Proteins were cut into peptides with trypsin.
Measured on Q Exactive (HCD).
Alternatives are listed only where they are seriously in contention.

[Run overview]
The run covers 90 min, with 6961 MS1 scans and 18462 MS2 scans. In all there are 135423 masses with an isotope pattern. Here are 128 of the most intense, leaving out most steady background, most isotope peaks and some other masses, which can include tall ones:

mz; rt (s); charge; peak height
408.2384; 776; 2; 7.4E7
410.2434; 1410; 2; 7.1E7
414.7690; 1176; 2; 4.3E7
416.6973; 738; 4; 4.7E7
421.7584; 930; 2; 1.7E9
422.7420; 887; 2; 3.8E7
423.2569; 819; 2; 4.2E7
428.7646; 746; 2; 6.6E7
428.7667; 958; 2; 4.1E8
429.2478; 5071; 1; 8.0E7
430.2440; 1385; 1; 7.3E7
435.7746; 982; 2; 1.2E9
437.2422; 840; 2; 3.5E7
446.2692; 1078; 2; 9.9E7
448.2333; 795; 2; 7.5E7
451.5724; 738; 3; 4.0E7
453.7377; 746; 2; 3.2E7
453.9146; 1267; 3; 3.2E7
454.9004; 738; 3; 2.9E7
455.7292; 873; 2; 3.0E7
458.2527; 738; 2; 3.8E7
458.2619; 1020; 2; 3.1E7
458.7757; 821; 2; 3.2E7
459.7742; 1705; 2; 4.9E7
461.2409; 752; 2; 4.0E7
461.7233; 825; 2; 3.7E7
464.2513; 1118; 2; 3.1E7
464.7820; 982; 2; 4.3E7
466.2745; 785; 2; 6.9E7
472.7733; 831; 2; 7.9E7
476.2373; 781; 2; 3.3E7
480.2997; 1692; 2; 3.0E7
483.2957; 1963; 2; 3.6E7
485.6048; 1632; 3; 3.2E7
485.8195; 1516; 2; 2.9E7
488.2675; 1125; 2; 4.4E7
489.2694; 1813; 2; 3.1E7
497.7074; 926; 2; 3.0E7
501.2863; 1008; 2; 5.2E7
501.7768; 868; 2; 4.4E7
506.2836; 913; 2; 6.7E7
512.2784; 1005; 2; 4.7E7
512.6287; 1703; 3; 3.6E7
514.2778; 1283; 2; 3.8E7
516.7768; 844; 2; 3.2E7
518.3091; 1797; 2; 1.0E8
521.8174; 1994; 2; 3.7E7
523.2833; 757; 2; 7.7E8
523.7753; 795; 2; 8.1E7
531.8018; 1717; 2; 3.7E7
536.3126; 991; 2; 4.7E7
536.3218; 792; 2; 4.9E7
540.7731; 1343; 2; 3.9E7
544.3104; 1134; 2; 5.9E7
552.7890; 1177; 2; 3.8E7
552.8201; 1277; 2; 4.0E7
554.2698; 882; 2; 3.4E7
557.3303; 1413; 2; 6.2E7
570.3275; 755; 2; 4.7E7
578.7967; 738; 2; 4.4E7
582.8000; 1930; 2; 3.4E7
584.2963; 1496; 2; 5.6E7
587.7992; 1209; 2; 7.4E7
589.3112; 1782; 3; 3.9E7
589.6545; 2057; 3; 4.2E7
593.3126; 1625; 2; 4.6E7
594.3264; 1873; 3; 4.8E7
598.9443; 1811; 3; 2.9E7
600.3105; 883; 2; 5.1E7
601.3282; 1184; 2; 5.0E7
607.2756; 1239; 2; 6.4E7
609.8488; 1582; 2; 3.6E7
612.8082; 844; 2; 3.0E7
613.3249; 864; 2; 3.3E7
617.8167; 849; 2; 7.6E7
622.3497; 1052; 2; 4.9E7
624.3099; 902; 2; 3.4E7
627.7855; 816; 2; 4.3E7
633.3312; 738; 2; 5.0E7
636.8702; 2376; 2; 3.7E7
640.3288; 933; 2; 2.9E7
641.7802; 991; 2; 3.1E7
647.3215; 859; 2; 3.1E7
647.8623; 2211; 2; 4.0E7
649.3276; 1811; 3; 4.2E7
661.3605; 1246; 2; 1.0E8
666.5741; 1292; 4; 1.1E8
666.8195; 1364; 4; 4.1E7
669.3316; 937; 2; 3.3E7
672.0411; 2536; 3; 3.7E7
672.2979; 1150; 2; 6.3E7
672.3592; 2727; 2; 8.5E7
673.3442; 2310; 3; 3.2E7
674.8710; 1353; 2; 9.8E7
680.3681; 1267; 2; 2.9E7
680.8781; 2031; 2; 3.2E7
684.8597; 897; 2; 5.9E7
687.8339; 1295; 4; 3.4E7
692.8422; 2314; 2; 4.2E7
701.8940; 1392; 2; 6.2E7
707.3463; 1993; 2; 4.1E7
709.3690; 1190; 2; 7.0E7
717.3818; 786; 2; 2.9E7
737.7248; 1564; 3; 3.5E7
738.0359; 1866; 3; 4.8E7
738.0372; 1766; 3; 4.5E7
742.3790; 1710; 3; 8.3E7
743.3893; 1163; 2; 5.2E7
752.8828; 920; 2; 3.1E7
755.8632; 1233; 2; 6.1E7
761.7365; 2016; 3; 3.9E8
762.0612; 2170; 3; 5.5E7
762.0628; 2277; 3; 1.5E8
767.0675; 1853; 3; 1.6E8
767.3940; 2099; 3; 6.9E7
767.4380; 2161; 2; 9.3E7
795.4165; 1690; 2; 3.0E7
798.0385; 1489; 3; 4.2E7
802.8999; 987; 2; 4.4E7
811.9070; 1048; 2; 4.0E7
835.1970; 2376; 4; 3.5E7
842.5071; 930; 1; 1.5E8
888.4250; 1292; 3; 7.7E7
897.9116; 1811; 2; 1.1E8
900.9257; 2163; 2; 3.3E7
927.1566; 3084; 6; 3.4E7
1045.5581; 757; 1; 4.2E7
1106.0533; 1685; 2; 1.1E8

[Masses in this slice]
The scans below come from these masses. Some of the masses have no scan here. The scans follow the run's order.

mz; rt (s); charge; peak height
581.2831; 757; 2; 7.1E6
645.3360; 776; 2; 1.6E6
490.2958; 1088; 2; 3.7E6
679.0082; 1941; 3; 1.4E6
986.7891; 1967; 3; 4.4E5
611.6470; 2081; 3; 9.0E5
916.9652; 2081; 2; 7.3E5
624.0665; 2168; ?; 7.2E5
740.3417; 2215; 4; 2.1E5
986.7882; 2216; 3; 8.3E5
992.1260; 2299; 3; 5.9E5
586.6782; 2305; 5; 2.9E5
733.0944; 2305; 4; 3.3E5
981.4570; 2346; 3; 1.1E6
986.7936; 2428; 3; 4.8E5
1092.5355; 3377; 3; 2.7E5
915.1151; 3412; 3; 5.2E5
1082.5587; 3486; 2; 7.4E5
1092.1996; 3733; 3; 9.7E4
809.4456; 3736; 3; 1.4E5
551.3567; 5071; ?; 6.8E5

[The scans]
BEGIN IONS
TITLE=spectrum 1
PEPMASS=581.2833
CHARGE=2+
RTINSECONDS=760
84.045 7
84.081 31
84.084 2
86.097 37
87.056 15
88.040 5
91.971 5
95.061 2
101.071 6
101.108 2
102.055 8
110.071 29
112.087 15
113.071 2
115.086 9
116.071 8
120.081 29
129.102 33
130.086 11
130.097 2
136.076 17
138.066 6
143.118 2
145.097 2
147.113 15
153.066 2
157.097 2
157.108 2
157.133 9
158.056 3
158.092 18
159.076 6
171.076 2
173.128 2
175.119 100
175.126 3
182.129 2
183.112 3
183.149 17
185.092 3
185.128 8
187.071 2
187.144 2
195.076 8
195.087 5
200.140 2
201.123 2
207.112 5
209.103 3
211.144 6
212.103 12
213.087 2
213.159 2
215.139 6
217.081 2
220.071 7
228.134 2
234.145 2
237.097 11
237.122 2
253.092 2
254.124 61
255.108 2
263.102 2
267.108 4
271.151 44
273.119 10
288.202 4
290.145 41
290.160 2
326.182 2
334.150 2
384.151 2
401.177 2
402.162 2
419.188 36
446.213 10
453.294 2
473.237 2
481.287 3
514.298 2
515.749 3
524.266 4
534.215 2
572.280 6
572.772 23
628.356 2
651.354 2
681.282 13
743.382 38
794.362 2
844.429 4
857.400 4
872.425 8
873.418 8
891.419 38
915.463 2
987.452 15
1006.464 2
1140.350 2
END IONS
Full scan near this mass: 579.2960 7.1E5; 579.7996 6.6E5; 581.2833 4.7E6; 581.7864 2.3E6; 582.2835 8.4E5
Match: NRPIFDEDR - 90%
Fragment ions: 175.119 y1, 254.124 b2-17, 271.151 b2, 290.145 y2, 891.419 y7, 743.382 b6, 86.097 imm. L/I, 419.188 y3, 120.081 imm. F, 572.772 parent-17(2+), 158.092 y1-17, 183.149 int. PI-28, 112.087 imm. R-17, 987.452 b8, 87.056 a1, 681.282 y5, 273.119 y2-17, 446.213 y7(2+), 872.425 b7, 102.055 imm. E, 84.045 imm. E-18, 572.280 parent-18(2+), 211.144 int. PI, 88.040 imm. D, 844.429 a7, 524.266 y8(2+), 481.287 b4, 515.749 y8-17(2+), 401.177 y3-18, 263.102 int. FD, 794.362 y6, 473.237 int. PIFD, 453.294 a4, 628.356 b5, 534.215 y4, 157.108 y1-18, 402.162 y3-17

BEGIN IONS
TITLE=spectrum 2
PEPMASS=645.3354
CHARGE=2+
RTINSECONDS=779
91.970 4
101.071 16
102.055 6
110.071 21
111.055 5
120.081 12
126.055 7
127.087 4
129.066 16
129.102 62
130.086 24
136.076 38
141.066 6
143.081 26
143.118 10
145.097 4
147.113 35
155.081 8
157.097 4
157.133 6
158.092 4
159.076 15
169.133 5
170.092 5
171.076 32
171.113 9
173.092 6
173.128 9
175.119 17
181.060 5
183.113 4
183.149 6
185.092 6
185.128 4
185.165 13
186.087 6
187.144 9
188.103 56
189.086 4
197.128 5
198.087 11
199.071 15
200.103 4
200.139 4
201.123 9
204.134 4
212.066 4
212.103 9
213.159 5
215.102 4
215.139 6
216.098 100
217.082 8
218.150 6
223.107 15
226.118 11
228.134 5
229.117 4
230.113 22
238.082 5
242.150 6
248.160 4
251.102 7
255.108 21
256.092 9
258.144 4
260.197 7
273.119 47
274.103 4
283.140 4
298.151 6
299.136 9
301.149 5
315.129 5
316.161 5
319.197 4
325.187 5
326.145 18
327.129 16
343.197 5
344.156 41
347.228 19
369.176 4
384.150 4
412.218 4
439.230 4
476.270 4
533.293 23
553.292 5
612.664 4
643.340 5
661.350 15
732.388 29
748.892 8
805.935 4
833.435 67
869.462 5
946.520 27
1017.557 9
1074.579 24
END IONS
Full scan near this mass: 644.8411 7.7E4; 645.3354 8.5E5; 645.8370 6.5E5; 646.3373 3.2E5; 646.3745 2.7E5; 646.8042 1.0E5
Match: NTGAITAQGESLK - 99%
Fragment ions: 216.098 b2, 833.435 y8, 129.102 y1-18, 188.103 a2, 273.119 b3, 344.156 b4, 147.113 y1, 732.388 y7, 946.520 y9, 1074.579 y11, 130.086 y1-17, 533.293 y5, 230.113 int. TGA, 255.108 b3-18, 347.228 y3, 326.145 b4-18, 101.071 imm. Q, 129.066 int. GA, 327.129 b4-17, 159.076 int. TG, 199.071 b2-17, 661.350 y6, 198.087 b2-18, 1017.557 y10, 201.123 int. SL, 187.144 int. IT-28, 173.128 int. SL-28, 256.092 b3-17, 212.103 int. TGA-18, 155.081 int. TA-18, 217.082 int. ES, 260.197 y2, 102.055 imm. E, 157.133 int. AI-28, 186.087 int. QG, 173.092 int. TA, 141.066 int. TG-18, 242.150 int. GAI, 215.139 int. IT, 197.128 int. IT-18, 301.149 int. TAQ, 316.161 a4, 343.197 int. TGAI, 315.129 int. QGE, 643.340 y6-18, 476.270 y4, 183.113 int. SL-18, 158.092 int. QG-28, 200.103 int. AQ, 189.086 int. ES-28, 185.128 int. AI, 145.097 int. TA-28, 439.230 b5-18, 283.140 int. TAQ-18, 274.103 int. GES

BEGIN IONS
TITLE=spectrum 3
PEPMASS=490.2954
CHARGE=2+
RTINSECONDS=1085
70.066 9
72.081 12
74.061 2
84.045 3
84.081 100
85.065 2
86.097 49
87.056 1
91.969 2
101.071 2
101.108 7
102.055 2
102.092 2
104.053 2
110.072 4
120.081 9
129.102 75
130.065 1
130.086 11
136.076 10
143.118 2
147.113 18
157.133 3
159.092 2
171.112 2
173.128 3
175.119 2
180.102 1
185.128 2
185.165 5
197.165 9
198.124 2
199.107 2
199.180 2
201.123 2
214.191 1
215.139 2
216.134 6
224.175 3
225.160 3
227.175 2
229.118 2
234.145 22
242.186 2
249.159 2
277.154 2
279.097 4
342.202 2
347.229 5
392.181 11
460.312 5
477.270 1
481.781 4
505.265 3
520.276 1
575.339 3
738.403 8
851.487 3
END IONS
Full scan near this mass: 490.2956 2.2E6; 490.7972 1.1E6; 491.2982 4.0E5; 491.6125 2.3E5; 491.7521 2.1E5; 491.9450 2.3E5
Match: KLYDLLSK - 99%
Fragment ions: 84.081 imm. K-17, 129.102 y1-18, 86.097 imm. L/I, 234.145 y2, 147.113 y1, 392.181 int. LYD, 130.086 y1-17, 136.076 imm. Y, 738.403 y6, 101.108 a1, 216.134 y2-18, 347.229 y3, 460.312 y4, 481.781 parent-17(2+), 575.339 y5, 851.487 y7, 225.160 b2-17, 505.265 int. LYDL, 224.175 b2-18, 342.202 int. DLL, 242.186 b2, 520.276 b4, 214.191 a2

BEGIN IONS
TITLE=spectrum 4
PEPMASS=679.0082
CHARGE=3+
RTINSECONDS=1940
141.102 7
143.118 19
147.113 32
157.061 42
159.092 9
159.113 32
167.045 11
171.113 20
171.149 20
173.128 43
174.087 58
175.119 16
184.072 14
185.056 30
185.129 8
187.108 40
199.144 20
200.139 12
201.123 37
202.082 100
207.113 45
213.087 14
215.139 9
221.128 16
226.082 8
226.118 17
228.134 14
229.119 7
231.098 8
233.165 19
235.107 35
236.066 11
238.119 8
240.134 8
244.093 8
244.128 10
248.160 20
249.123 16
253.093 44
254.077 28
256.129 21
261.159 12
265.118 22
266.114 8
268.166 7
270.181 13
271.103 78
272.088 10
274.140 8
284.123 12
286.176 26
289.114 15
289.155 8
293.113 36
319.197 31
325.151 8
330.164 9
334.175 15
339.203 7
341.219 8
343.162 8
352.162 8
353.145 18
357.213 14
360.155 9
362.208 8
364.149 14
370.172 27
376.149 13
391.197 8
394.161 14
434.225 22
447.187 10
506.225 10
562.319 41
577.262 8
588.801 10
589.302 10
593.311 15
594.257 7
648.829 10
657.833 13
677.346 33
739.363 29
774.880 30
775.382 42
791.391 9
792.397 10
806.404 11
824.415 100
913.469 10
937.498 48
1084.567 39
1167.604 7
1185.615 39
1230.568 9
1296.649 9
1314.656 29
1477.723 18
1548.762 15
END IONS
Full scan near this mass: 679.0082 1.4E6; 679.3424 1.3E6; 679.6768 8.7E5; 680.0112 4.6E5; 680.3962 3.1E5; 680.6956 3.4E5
Match: no peptide assigned

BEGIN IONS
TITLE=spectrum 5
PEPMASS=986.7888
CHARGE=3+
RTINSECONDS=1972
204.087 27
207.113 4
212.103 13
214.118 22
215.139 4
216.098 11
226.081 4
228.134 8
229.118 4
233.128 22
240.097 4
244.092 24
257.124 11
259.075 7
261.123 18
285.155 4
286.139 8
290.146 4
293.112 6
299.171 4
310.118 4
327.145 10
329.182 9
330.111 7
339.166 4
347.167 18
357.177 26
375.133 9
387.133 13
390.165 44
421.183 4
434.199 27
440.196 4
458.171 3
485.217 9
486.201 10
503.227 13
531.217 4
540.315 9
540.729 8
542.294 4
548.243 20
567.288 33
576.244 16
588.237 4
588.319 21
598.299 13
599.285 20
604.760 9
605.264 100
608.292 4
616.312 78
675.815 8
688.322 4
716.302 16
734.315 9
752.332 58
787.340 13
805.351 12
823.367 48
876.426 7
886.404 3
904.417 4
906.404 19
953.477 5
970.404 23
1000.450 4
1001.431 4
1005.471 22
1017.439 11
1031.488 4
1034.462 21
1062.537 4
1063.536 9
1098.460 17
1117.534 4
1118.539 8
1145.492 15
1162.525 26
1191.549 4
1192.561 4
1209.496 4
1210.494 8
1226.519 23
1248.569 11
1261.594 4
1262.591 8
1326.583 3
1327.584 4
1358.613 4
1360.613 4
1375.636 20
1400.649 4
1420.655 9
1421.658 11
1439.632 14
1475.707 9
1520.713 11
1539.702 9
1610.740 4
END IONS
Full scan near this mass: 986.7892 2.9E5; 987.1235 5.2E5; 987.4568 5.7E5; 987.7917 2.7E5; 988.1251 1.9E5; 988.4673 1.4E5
Match: KMNEIPYEWGTAVNVQQM(ox)AFGNSGDR - 99%
Fragment ions: 605.264 y6, 616.312 b5, 752.332 y7, 823.367 y8, 390.165 int. PYE, 434.199 y4, 1162.525 y11-64, 357.177 int. NEI, 244.092 int. NE, 1226.519 y11, 970.404 y9, 233.128 int. PY-28, 214.118 int. VN, 1005.471 b8, 588.319 a5, 1034.462 y10-64, 1375.636 y13-64, 599.285 b5-17, 548.243 y5, 906.404 y9-64, 347.167 y3, 261.123 int. PY, 1098.460 y10, 576.244 int. PYEW, 1439.632 y13, 598.299 b5-18, 503.227 b4, 805.351 y8-18, 1421.658 b12 iso1, 1248.569 b10, 216.098 int. NE-28, 257.124 int. QQ, 486.201 b4-17, 734.315 y7-18, 604.760 y11-18(2+), 375.133 int. MNE, 329.182 int. GTAV, 1420.655 b12, 485.217 b4-18, 228.134 int. VQ, 540.729 y10-18(2+), 876.426 b7, 293.112 int. YE, 531.217 y5-17, 285.155 int. AVN, 1192.561 b9 iso1, 1209.496 y11-17, 226.081 int. NE-18, 1191.549 b9, 588.237 y6-17, 339.166 int. NEI-18, 1261.594 y12-64, 290.146 y2

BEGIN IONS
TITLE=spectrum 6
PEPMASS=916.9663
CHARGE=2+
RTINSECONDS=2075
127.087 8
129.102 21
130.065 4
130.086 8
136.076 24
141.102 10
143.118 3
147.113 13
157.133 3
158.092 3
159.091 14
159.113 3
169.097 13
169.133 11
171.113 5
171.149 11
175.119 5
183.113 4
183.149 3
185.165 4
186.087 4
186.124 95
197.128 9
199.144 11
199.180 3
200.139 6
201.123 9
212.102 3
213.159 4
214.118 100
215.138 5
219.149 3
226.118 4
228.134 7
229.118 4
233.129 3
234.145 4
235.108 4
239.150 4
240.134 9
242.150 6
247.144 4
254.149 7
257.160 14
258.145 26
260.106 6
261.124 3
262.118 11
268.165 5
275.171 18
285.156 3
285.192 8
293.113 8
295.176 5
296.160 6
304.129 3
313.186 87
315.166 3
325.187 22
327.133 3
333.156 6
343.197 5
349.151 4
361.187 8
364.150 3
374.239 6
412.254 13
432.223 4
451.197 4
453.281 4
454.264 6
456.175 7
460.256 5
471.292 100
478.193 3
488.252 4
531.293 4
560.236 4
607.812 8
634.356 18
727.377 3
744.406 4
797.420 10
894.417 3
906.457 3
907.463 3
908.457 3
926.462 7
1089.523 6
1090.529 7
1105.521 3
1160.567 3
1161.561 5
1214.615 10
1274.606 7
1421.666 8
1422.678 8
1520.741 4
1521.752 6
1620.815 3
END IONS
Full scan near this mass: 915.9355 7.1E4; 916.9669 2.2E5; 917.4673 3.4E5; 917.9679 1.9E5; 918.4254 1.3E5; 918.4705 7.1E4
Match: NVVVFNAYEYYPVQK - 99%
Fragment ions: 214.118 b2, 471.292 y4, 186.124 a2, 313.186 b3, 258.145 y2-17, 136.076 imm. Y, 325.187 int. PVQ, 129.102 y1-18, 275.171 y2, 634.356 y5, 257.160 y2-18, 147.113 y1, 412.254 b4, 262.118 int. FN, 169.133 int. PV-28, 199.144 int. VV, 171.149 int. VV-28, 797.420 y6, 197.128 int. PV, 361.187 int. VFN, 293.113 int. YE, 1422.678 y11 iso1, 1421.666 y11, 285.192 a3, 130.086 y1-17, 456.175 int. YEY, 1274.606 y10, 926.462 y7, 1090.529 y8 iso1, 228.134 int. VQ, 333.156 int. FNA, 374.239 y3, 1089.523 y8, 296.160 b3-17, 1521.752 y12 iso1, 200.139 int. VQ-28, 454.264 y4-17, 295.176 b3-18, 460.256 int. VVFN, 1161.561 y9 iso1, 235.108 int. AY, 432.223 int. VFNA, 488.252 int. YPVQ, 349.151 int. NAY, 1520.741 y12, 186.087 int. NA, 453.281 y4-18, 247.144 int. VF, 744.406 b7, 478.193 int. NAYE, 261.124 int. YP, 727.377 b7-17, 1160.567 y9, 219.149 int. VF-28, 364.150 int. AYE, 908.457 parent-17(2+), 233.129 int. YP-28, 327.133 int. YY, 907.463 b8, 158.092 int. NA-28

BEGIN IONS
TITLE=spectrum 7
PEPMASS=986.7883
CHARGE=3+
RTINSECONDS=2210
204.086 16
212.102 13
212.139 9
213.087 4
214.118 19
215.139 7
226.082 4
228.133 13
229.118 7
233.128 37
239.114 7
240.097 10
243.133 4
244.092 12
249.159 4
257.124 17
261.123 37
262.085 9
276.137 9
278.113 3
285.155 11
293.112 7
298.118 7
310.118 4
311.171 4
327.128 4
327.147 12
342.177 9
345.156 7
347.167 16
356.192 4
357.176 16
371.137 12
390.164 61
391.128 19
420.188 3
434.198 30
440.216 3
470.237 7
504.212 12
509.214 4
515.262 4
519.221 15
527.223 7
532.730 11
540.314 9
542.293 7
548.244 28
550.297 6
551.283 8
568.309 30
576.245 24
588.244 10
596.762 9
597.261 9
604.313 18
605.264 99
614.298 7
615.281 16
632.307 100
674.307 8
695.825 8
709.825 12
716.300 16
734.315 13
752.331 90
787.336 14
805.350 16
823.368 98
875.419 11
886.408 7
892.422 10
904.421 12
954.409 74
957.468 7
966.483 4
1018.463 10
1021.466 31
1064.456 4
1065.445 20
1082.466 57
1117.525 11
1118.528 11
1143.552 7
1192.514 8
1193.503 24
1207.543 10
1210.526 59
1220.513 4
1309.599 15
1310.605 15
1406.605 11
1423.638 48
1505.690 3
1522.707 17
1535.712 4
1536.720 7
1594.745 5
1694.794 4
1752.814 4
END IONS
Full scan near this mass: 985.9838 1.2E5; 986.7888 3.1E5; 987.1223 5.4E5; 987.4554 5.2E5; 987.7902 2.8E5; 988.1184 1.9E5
Same precursor as scan 5, but 4 min later. A modification may sit on another residue here, which would move the fragments between the two sites. The peaks in common include that scan's y3, y4, y5, y6, y7 and y8.
Match: KM(ox)NEIPYEWGTAVNVQQMAFGNSGDR - 99%
Fragment ions: 632.307 b5, 605.264 y6, 823.368 y8, 752.331 y7, 954.409 y9, 390.164 int. PYE, 1210.526 y11, 1082.466 y10, 1423.638 y13, 233.128 int. PY-28, 261.123 int. PY, 1021.466 b8, 434.198 y4, 568.309 b5-64, 548.244 y5, 576.245 int. PYEW, 1193.503 y11-17, 1065.445 y10-17, 214.118 int. VN, 391.128 int. M(ox)NE, 604.313 a5, 1522.707 y14, 257.124 int. QQ, 347.167 y3, 615.281 b5-17, 357.176 int. NEI, 1310.605 y12 iso1, 1309.599 y12, 519.221 b4, 734.315 y7-18, 228.133 int. VQ, 709.825 b12-18(2+), 327.147 int. WGT-18, 244.092 int. NE, 504.212 int. M(ox)NEI, 1406.605 y13-17, 532.730 y10-18(2+), 285.155 int. AVN, 892.422 b7, 1207.543 b9, 262.085 int. M(ox)N, 342.177 int. NVQ, 212.139 b2-64, 597.261 y11-18(2+) iso1, 276.137 b2, 596.762 y11-18(2+), 674.307 b11-18(2+), 1192.514 y11-18, 345.156 int. WGT, 215.139 int. EI-28, 957.468 b8-64, 1143.552 b9-64, 293.112 int. YE, 614.298 b5-18, 470.237 int. NVQQ, 1694.794 y16, 226.082 int. NE-18, 356.192 int. VQQ, 1064.456 y10-18, 243.133 int. EI, 1535.712 b13, 1505.690 y14-17

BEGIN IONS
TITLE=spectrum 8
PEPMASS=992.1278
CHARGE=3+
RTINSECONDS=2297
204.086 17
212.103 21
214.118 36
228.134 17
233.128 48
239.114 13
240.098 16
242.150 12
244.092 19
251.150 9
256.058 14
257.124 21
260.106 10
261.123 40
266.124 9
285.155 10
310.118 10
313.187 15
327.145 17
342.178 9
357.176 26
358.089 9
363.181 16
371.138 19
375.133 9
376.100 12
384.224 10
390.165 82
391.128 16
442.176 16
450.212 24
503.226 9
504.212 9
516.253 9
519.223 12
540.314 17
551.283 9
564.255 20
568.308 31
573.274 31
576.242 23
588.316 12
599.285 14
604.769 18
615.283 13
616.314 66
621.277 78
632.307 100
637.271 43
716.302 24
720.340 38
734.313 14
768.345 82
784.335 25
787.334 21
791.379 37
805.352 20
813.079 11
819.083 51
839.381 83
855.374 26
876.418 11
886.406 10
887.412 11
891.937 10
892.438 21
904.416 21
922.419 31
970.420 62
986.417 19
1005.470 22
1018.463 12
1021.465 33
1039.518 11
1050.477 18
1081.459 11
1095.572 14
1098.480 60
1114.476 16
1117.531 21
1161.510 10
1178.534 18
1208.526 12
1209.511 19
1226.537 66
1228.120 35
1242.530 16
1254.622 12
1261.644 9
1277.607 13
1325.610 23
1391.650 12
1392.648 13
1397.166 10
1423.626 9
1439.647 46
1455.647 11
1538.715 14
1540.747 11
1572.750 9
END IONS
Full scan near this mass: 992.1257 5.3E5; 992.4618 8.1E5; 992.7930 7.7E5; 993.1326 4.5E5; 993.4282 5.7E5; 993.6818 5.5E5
Against scan 5, the neutral mass is about 16.02 Da heavier. Shared peaks include that scan's y9, y10, y11 and y13. Moved by the same mass: scan 5's b7 to 892.438, b8 to 1021.465.
Match: KM(ox)NEIPYEWGTAVNVQQM(ox)AFGNSGDR - 90%
Fragment ions: 632.307 b5, 1226.537 y11, 970.420 y9, 1098.480 y10, 1439.647 y13, 720.340 y13(2+), 1021.465 b8, 1325.610 y12, 892.438 b7, 805.352 y8-18, 1209.511 y11-17, 604.769 y11-18(2+), 1114.476 y20-18(2+), 1538.715 y14, 734.313 y7-18, 615.283 b5-17, 519.223 b4, 1391.650 b25-18(2+), 1208.526 y11-18, 1081.459 y10-17, 342.178 int. NVQ, 1423.626 y25(2+)

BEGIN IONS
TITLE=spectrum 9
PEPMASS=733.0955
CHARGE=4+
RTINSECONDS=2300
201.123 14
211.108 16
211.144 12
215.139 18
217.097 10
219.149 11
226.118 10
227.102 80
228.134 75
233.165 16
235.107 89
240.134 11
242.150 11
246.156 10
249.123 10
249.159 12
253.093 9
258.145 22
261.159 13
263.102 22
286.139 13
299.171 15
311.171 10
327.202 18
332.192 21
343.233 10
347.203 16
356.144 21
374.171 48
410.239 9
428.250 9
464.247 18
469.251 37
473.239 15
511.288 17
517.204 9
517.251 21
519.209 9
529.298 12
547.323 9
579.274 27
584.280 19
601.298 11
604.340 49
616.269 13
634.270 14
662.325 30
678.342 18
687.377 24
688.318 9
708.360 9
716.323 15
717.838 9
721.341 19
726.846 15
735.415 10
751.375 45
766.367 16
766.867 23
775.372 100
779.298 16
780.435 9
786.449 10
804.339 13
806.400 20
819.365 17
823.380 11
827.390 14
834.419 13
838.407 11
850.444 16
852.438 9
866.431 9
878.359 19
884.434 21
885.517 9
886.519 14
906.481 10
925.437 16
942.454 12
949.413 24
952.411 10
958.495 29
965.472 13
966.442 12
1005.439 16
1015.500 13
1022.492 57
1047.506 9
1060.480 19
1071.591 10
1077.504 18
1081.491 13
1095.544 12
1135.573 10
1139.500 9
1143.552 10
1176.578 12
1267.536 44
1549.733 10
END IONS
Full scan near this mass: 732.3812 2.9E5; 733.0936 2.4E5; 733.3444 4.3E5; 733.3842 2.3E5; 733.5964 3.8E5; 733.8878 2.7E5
Match: DFTYDHVAFNGLPEFVQDLHDHGQK - 99%
Fragment ions: 775.372 y13(2+), 235.107 a2, 374.171 int. PEF, 1267.536 b11, 469.251 y4, 662.325 y11(2+), 766.867 y13-18(2+) iso1, 258.145 y2-17, 263.102 b2, 517.251 y13(3+), 332.192 y3, 1060.480 y9-17, 878.359 b7, 584.280 y5, 721.341 y6, 1077.504 y9, 766.367 y13-18(2+), 779.298 b6, 716.323 int. PEFVQD, 726.846 y12(2+), 473.239 int. PEFV, 634.270 b11(2+), 834.419 y7, 1176.578 y10, 601.298 int. PEFVQ, 1549.733 y13, 517.204 int. TYDH, 717.838 y12-18(2+)

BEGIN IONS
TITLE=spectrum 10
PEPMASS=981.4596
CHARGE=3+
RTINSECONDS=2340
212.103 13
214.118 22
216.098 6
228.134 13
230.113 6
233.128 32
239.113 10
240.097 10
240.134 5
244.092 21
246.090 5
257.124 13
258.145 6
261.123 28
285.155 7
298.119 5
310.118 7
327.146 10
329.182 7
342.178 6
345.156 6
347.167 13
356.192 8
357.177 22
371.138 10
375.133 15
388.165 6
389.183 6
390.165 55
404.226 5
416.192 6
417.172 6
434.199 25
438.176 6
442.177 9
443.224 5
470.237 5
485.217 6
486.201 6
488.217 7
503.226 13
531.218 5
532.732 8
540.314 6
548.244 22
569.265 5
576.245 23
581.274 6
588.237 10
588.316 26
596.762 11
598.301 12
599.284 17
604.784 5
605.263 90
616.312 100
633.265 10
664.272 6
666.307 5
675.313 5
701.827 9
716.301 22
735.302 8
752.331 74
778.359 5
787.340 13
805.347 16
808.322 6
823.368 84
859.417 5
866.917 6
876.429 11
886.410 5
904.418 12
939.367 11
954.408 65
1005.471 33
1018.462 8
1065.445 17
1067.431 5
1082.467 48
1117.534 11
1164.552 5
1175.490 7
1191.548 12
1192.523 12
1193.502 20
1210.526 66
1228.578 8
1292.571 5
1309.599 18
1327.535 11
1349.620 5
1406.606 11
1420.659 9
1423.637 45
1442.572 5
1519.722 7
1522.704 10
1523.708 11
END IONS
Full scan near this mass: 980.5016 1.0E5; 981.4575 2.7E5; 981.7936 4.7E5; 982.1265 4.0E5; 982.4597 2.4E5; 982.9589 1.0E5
Compared with scan 7, this peptide measures about 15.99 Da lighter. Shared peaks include scan 7's y7, y8, y9, y10, y11, y12, y13 and y14. Moved by the same mass: scan 7's b4 to 503.226, b5 to 616.312, b7 to 876.429, b8 to 1005.471, b9 to 1191.548.
Match: KMNEIPYEWGTAVNVQQMAFGNSGDR - 99%
Fragment ions: 616.312 b5, 605.263 y6, 823.368 y8, 752.331 y7, 1210.526 y11, 954.408 y9, 390.165 int. PYE, 1082.467 y10, 1423.637 y13, 1005.471 b8, 233.128 int. PY-28, 261.123 int. PY, 588.316 a5, 434.199 y4, 576.245 int. PYEW, 548.244 y5, 357.177 int. NEI, 214.118 int. VN, 244.092 int. NE, 1193.502 y11-17, 1309.599 y12, 1065.445 y10-17, 599.284 b5-17, 375.133 int. MNE, 503.226 b4, 212.103 int. GTA-18, 257.124 int. QQ, 228.134 int. VQ, 347.167 y3, 1191.548 b9, 598.301 b5-18, 1192.523 y11-18, 1523.708 y14 iso1, 876.429 b7, 596.762 y11-18(2+), 1406.606 y13-17, 588.237 y6-17, 327.146 int. WGT-18, 633.265 int. PYEWG, 1522.704 y14, 701.827 b12-18(2+), 1420.659 b12, 735.302 y7-17, 356.192 int. VQQ, 532.732 y10-18(2+), 488.217 int. MNEI, 329.182 int. GTAV, 1519.722 b13, 285.155 int. AVN, 866.917 b15(2+), 342.178 int. NVQ, 416.192 y4-18, 216.098 int. NE-28, 486.201 b4-17, 417.172 y4-17, 230.113 int. GTA, 485.217 b4-18, 345.156 int. WGT, 388.165 int. QQM, 470.237 int. NVQQ, 666.307 b11-18(2+), 246.090 int. MN, 531.218 y5-17, 1292.571 y12-17, 675.313 b11(2+), 1349.620 b11

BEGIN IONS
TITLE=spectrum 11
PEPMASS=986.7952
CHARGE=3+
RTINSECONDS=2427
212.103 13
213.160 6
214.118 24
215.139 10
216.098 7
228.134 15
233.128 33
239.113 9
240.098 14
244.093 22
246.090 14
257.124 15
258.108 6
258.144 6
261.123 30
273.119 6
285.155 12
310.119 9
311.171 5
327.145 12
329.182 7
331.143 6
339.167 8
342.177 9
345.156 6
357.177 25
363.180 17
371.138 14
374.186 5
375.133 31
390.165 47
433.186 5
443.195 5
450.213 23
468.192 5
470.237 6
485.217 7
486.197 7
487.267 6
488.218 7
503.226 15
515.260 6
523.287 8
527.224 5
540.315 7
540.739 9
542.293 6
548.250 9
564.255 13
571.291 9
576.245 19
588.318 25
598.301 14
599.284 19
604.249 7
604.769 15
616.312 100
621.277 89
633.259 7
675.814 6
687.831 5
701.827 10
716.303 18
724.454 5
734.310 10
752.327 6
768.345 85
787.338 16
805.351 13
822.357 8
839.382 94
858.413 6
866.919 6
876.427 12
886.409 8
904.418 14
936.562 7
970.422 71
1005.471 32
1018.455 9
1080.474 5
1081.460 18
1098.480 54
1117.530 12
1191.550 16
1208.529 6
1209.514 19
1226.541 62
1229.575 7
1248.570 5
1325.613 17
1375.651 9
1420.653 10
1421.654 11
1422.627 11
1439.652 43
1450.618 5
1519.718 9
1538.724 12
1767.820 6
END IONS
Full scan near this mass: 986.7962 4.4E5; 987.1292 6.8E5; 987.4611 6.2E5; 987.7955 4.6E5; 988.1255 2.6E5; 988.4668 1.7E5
The same precursor as scan 5, but 8 min later. Recurring here: that scan's b10, b12, y5, y7, y9, y10, y11 and y13.
Match: KMNEIPYEWGTAVNVQQM(ox)AFGNSGDR - 99%
Fragment ions: 616.312 b5, 970.422 y9, 1226.541 y11, 1098.480 y10, 390.165 int. PYE, 1439.652 y13, 1005.471 b8, 375.133 int. MNE, 357.177 int. NEI, 588.318 a5, 1209.514 y11-17, 599.284 b5-17, 576.245 int. PYEW, 1325.613 y12, 1191.550 b9, 604.769 y11-18(2+), 503.226 b4, 598.301 b5-18, 805.351 y8-18, 327.145 int. WGT-18, 1538.724 y14, 285.155 int. AVN, 876.427 b7, 1422.627 y13-17, 1421.654 b12 iso1, 701.827 b12-18(2+), 1420.653 b12, 734.310 y7-18, 548.250 y5, 1519.718 b13, 540.739 y10-18(2+), 342.177 int. NVQ, 339.167 int. NEI-18, 486.197 b4-17, 488.218 int. MNEI, 485.217 b4-18, 329.182 int. GTAV, 752.327 y7, 1208.529 y11-18, 858.413 b7-18, 1767.820 y17, 345.156 int. WGT, 273.119 y2-17, 866.919 b15(2+), 470.237 int. NVQQ, 1080.474 y10-18, 374.186 b3, 1248.570 b10

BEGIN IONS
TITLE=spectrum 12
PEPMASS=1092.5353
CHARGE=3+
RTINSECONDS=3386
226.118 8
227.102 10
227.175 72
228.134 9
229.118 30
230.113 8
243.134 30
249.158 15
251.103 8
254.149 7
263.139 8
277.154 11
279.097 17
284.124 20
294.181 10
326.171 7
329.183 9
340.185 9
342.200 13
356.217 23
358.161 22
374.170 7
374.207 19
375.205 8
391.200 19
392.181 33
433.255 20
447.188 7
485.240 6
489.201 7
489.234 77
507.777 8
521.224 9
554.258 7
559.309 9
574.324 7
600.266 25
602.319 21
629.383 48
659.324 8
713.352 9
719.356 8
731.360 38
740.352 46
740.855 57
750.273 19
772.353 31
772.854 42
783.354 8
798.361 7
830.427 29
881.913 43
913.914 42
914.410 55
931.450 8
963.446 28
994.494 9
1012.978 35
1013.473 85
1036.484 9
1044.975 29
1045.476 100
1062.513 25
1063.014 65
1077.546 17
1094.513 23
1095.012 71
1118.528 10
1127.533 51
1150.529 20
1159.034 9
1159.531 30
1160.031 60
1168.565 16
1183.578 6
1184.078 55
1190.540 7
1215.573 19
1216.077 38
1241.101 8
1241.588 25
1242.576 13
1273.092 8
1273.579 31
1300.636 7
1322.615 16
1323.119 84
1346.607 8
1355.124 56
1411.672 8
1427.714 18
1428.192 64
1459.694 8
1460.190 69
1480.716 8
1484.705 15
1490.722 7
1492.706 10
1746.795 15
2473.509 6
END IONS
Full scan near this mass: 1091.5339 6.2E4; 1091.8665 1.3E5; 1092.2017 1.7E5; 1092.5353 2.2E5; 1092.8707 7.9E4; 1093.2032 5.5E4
Match: ILEPIYDLEVYVPADYMGDVM(ox)SDLQGRR at M+2 - 70%; or ILEPIYDLEVYVPADYM(ox)GDVMSDLQGRR at M+2 - 20%
The site of the modification is ambiguous.
Fragment ions for the first candidate: 1045.476 y18(2+) iso1, 1013.473 y18-64(2+) iso1, 227.175 b2, 1095.012 y19(2+) iso1, 1460.190 y25(2+) iso1, 1063.014 y19-64(2+) iso1, 1160.031 y20(2+) iso2, 740.855 y13-64(2+) iso1, 1184.078 y21-64(2+) iso1, 914.410 y16(2+) iso1, 629.383 y5, 740.352 y13-64(2+), 881.913 y16-64(2+), 913.914 y16(2+), 772.854 y13(2+) iso1, 1216.077 y21(2+) iso1, 1012.978 y18-64(2+), 772.353 y13(2+), 1159.531 y20(2+) iso1, 1044.975 y18(2+), 963.446 y17(2+), 1062.513 y19-64(2+), 1094.513 y19(2+), 356.217 b3, 1150.529 y20-17(2+), 1215.573 y21(2+), 1077.546 y9, 1159.034 y20(2+), 931.450 y17-64(2+), 1459.694 y25(2+), 1273.092 y22(2+), 1183.578 y21-64(2+)

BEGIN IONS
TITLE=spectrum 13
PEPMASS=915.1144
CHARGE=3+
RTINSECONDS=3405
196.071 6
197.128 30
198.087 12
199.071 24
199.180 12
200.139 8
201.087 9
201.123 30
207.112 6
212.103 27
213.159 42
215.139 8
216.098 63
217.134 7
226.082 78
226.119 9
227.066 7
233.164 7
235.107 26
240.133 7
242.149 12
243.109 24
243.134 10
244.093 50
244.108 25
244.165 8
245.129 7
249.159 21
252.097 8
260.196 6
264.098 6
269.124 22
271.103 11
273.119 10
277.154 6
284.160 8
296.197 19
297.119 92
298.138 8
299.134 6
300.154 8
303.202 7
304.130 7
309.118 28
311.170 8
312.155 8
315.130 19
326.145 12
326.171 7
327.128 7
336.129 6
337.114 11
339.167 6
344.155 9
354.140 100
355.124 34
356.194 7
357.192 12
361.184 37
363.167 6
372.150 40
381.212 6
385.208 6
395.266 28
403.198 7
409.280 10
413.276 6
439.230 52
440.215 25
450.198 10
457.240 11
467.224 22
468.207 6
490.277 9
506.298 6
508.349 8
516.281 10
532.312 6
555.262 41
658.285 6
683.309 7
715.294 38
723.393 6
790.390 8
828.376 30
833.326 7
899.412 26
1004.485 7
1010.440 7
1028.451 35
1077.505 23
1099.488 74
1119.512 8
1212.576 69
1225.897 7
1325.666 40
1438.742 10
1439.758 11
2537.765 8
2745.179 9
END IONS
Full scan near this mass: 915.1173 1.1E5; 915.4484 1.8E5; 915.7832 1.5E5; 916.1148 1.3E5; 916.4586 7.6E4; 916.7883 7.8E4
Match: ENAGIFSQSQGWLILAEALC(cam)GHGER - 99%
Fragment ions: 354.140 b4-18, 297.119 b3-18, 226.082 b2-18, 1099.488 y10, 1212.576 y11, 216.098 a2, 244.093 b2, 555.262 y5, 1325.666 y12, 372.150 b4, 715.294 y6, 361.184 y3, 1028.451 y9, 355.124 b4-17, 828.376 y7, 899.412 y8, 235.107 int. FS, 244.108 int. GW, 243.109 int. NAG, 467.224 b5-18, 315.130 b3, 357.192 int. GWL, 242.149 int. AGI, 450.198 int. FSQS, 273.119 int. SQG, 1438.742 y13, 201.087 int. AE, 344.155 y3-17, 1119.512 b11, 1010.440 y9-18, 356.194 int. NAGI, 1004.485 y18-17(2+), 227.066 b2-17, 468.207 b5-17, 385.208 int. LAEA, 363.167 int. FSQ, 207.112 int. FS-28

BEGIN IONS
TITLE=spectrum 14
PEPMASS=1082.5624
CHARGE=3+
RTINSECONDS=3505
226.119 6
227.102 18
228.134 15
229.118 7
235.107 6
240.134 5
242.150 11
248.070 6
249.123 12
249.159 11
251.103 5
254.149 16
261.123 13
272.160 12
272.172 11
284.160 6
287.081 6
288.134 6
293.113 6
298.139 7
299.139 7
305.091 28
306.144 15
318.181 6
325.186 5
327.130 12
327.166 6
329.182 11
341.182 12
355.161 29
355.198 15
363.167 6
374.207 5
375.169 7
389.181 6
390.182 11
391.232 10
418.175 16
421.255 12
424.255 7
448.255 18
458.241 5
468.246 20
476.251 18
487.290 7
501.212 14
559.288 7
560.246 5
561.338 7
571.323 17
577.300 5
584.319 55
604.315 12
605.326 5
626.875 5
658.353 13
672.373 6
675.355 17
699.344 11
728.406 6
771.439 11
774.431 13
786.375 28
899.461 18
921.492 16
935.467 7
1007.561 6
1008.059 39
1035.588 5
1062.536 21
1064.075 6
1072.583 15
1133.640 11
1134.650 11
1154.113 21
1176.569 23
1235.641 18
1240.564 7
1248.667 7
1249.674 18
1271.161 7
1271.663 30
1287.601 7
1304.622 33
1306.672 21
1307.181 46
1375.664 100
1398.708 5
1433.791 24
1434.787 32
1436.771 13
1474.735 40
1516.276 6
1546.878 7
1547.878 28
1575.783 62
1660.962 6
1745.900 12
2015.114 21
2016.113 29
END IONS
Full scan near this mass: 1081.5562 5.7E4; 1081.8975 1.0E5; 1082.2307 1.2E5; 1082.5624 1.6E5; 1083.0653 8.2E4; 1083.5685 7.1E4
Match: TIC(cam)SGIAAYYEPEQ(deam)LIGKDVLFVANFAPR at M+2 - 90%
Fragment ions: 1307.181 y23(2+) iso1, 1008.059 y18(2+), 1434.787 y13 iso1, 1271.663 y22(2+) iso1, 2016.113 y18 iso1, 1547.878 y14 iso1, 1433.791 y13, 1306.672 y23(2+), 2015.114 y18, 1154.113 y20(2+), 1249.674 y11 iso1, 1235.641 y21(2+), 675.355 y6, 921.492 y8, 1072.583 y19(2+), 501.212 b5-18, 774.431 y7, 604.315 y5, 272.172 y2, 1134.650 y10 iso1, 1133.640 y10, 375.169 b3, 1248.667 y11, 1271.161 y22(2+), 1546.878 y14, 1064.075 y19-17(2+)

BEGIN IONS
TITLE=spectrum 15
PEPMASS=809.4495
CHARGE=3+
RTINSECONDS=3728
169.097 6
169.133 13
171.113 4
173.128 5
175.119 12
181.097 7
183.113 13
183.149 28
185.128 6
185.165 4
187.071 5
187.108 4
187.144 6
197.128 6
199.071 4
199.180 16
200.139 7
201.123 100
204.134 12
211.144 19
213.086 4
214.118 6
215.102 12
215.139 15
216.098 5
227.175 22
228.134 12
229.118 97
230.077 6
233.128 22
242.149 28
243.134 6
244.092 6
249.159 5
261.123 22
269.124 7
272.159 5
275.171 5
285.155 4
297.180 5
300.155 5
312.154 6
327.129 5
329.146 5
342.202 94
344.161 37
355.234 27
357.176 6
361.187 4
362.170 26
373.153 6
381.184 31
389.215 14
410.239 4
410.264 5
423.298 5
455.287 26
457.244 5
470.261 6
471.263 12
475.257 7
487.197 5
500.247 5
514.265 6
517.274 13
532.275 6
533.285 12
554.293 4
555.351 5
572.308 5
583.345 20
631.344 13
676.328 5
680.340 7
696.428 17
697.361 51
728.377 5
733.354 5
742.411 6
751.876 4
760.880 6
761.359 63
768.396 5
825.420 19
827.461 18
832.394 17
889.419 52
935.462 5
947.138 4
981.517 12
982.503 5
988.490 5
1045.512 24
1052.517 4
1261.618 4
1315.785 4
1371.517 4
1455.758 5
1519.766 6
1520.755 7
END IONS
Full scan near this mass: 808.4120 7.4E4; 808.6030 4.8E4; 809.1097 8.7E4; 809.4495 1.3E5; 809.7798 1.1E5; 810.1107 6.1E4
Match: DILLKLPIPYTLGVGAPM(ox)QNAGK at M+1 - 90%
Fragment ions: 201.123 a2, 229.118 b2, 342.202 b3, 761.359 y7, 889.419 y9, 697.361 y7-64, 344.161 int. PYT-18, 381.184 y7(2+), 183.149 int. LP-28, 455.287 b4, 362.170 int. PYT, 1045.512 y11, 261.123 int. PY, 233.128 int. PY-28, 227.175 int. IL, 211.144 int. LP, 825.420 y9-64, 832.394 y8, 199.180 int. IL-28, 215.139 int. TL, 389.215 y4, 517.274 y5, 631.344 int. PYTLGV, 981.517 y11-64, 228.134 int. VGA, 204.134 y2, 471.263 int. PIPY, 475.257 int. IPYT, 169.097 int. AP, 197.128 int. TL-18, 532.275 int. PYTLG, 187.144 int. TL-28, 1519.766 y15, 373.153 int. PM(ox)Q, 214.118 int. GVG, 487.197 int. PM(ox)QN, 275.171 y3, 272.159 int. TLG, 1455.758 y15-64, 988.490 y10, 768.396 y8-64, 500.247 y5-17, 572.308 int. PIPYT, 187.108 y2-17, 171.113 int. LG, 285.155 int. GVGA, 751.876 y15-17(2+)

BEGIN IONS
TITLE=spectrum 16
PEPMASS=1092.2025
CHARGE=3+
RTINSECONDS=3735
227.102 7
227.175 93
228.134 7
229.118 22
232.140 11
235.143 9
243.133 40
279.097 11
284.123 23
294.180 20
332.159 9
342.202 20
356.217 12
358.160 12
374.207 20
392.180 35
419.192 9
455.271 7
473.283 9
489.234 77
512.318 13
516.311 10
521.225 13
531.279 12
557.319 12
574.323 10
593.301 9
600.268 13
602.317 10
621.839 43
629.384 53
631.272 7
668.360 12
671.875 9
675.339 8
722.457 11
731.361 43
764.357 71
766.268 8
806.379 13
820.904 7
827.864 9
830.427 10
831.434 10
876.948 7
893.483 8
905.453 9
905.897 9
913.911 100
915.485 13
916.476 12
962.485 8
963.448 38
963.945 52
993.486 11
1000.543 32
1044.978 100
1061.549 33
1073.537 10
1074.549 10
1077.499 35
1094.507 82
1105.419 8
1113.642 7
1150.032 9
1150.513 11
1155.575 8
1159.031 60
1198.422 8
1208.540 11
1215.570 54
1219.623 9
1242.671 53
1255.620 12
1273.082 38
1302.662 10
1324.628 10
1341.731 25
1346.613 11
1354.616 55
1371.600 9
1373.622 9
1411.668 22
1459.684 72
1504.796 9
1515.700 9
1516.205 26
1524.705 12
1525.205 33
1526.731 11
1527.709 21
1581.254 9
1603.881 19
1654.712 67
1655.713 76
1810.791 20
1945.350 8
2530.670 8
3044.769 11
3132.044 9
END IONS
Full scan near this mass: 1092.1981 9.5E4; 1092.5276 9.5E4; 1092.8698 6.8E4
Match: ILEPIYDLEVYVPADYM(ox)GDVMSDLQGRR at M+1 - 60%; or ILEPIYDLEVYVP(ox)ADYMGDVMSDLQGRR at M+1 - 40%
The site of the modification is ambiguous.
Fragment ions for the first candidate: 1044.978 y18(2+), 913.911 y16(2+), 227.175 b2, 1094.507 y19(2+), 489.234 int. PIYD, 1459.684 y25(2+), 1159.031 y20(2+), 1354.616 y23(2+), 1215.570 y21(2+), 629.384 y5, 963.945 y17(2+) iso1, 731.361 int. PIYDLE, 963.448 y17(2+), 1273.082 y22(2+), 392.180 int. IYD, 1061.549 y9, 1516.205 y26-17(2+) iso1, 284.123 int. PAD, 374.207 int. PIY, 342.202 int. LEV, 521.225 int. YDLE, 358.160 int. DLE, 531.279 y9(2+), 356.217 b3, 1150.513 y20-17(2+), 602.317 int. PIYDL, 831.434 y7, 1515.700 y26-17(2+), 1150.032 y20-18(2+), 962.485 y8, 455.271 int. LQGR

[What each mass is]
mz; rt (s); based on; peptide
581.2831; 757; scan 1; NRPIFDEDR
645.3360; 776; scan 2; NTGAITAQGESLK
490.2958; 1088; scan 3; KLYDLLSK
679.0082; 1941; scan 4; not assigned
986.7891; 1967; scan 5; KMNEIPYEWGTAVNVQQM(ox)AFGNSGDR
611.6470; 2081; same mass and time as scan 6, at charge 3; NVVVFNAYEYYPVQK
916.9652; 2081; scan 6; NVVVFNAYEYYPVQK
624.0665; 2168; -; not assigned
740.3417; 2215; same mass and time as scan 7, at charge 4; KM(ox)NEIPYEWGTAVNVQQMAFGNSGDR
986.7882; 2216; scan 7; KM(ox)NEIPYEWGTAVNVQQMAFGNSGDR
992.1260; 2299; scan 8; KM(ox)NEIPYEWGTAVNVQQM(ox)AFGNSGDR
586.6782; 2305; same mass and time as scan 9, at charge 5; DFTYDHVAFNGLPEFVQDLHDHGQK
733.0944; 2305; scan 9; DFTYDHVAFNGLPEFVQDLHDHGQK
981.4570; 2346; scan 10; KMNEIPYEWGTAVNVQQMAFGNSGDR
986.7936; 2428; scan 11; KMNEIPYEWGTAVNVQQM(ox)AFGNSGDR
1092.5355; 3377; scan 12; ILEPIYDLEVYVPADYMGDVM(ox)SDLQGRR at M+2 (site uncertain)
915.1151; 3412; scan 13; ENAGIFSQSQGWLILAEALC(cam)GHGER
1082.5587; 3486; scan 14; TIC(cam)SGIAAYYEPEQ(deam)LIGKDVLFVANFAPR at M+2
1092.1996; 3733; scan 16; ILEPIYDLEVYVPADYM(ox)GDVMSDLQGRR at M+1 (site uncertain)
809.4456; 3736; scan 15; DILLKLPIPYTLGVGAPM(ox)QNAGK at M+1
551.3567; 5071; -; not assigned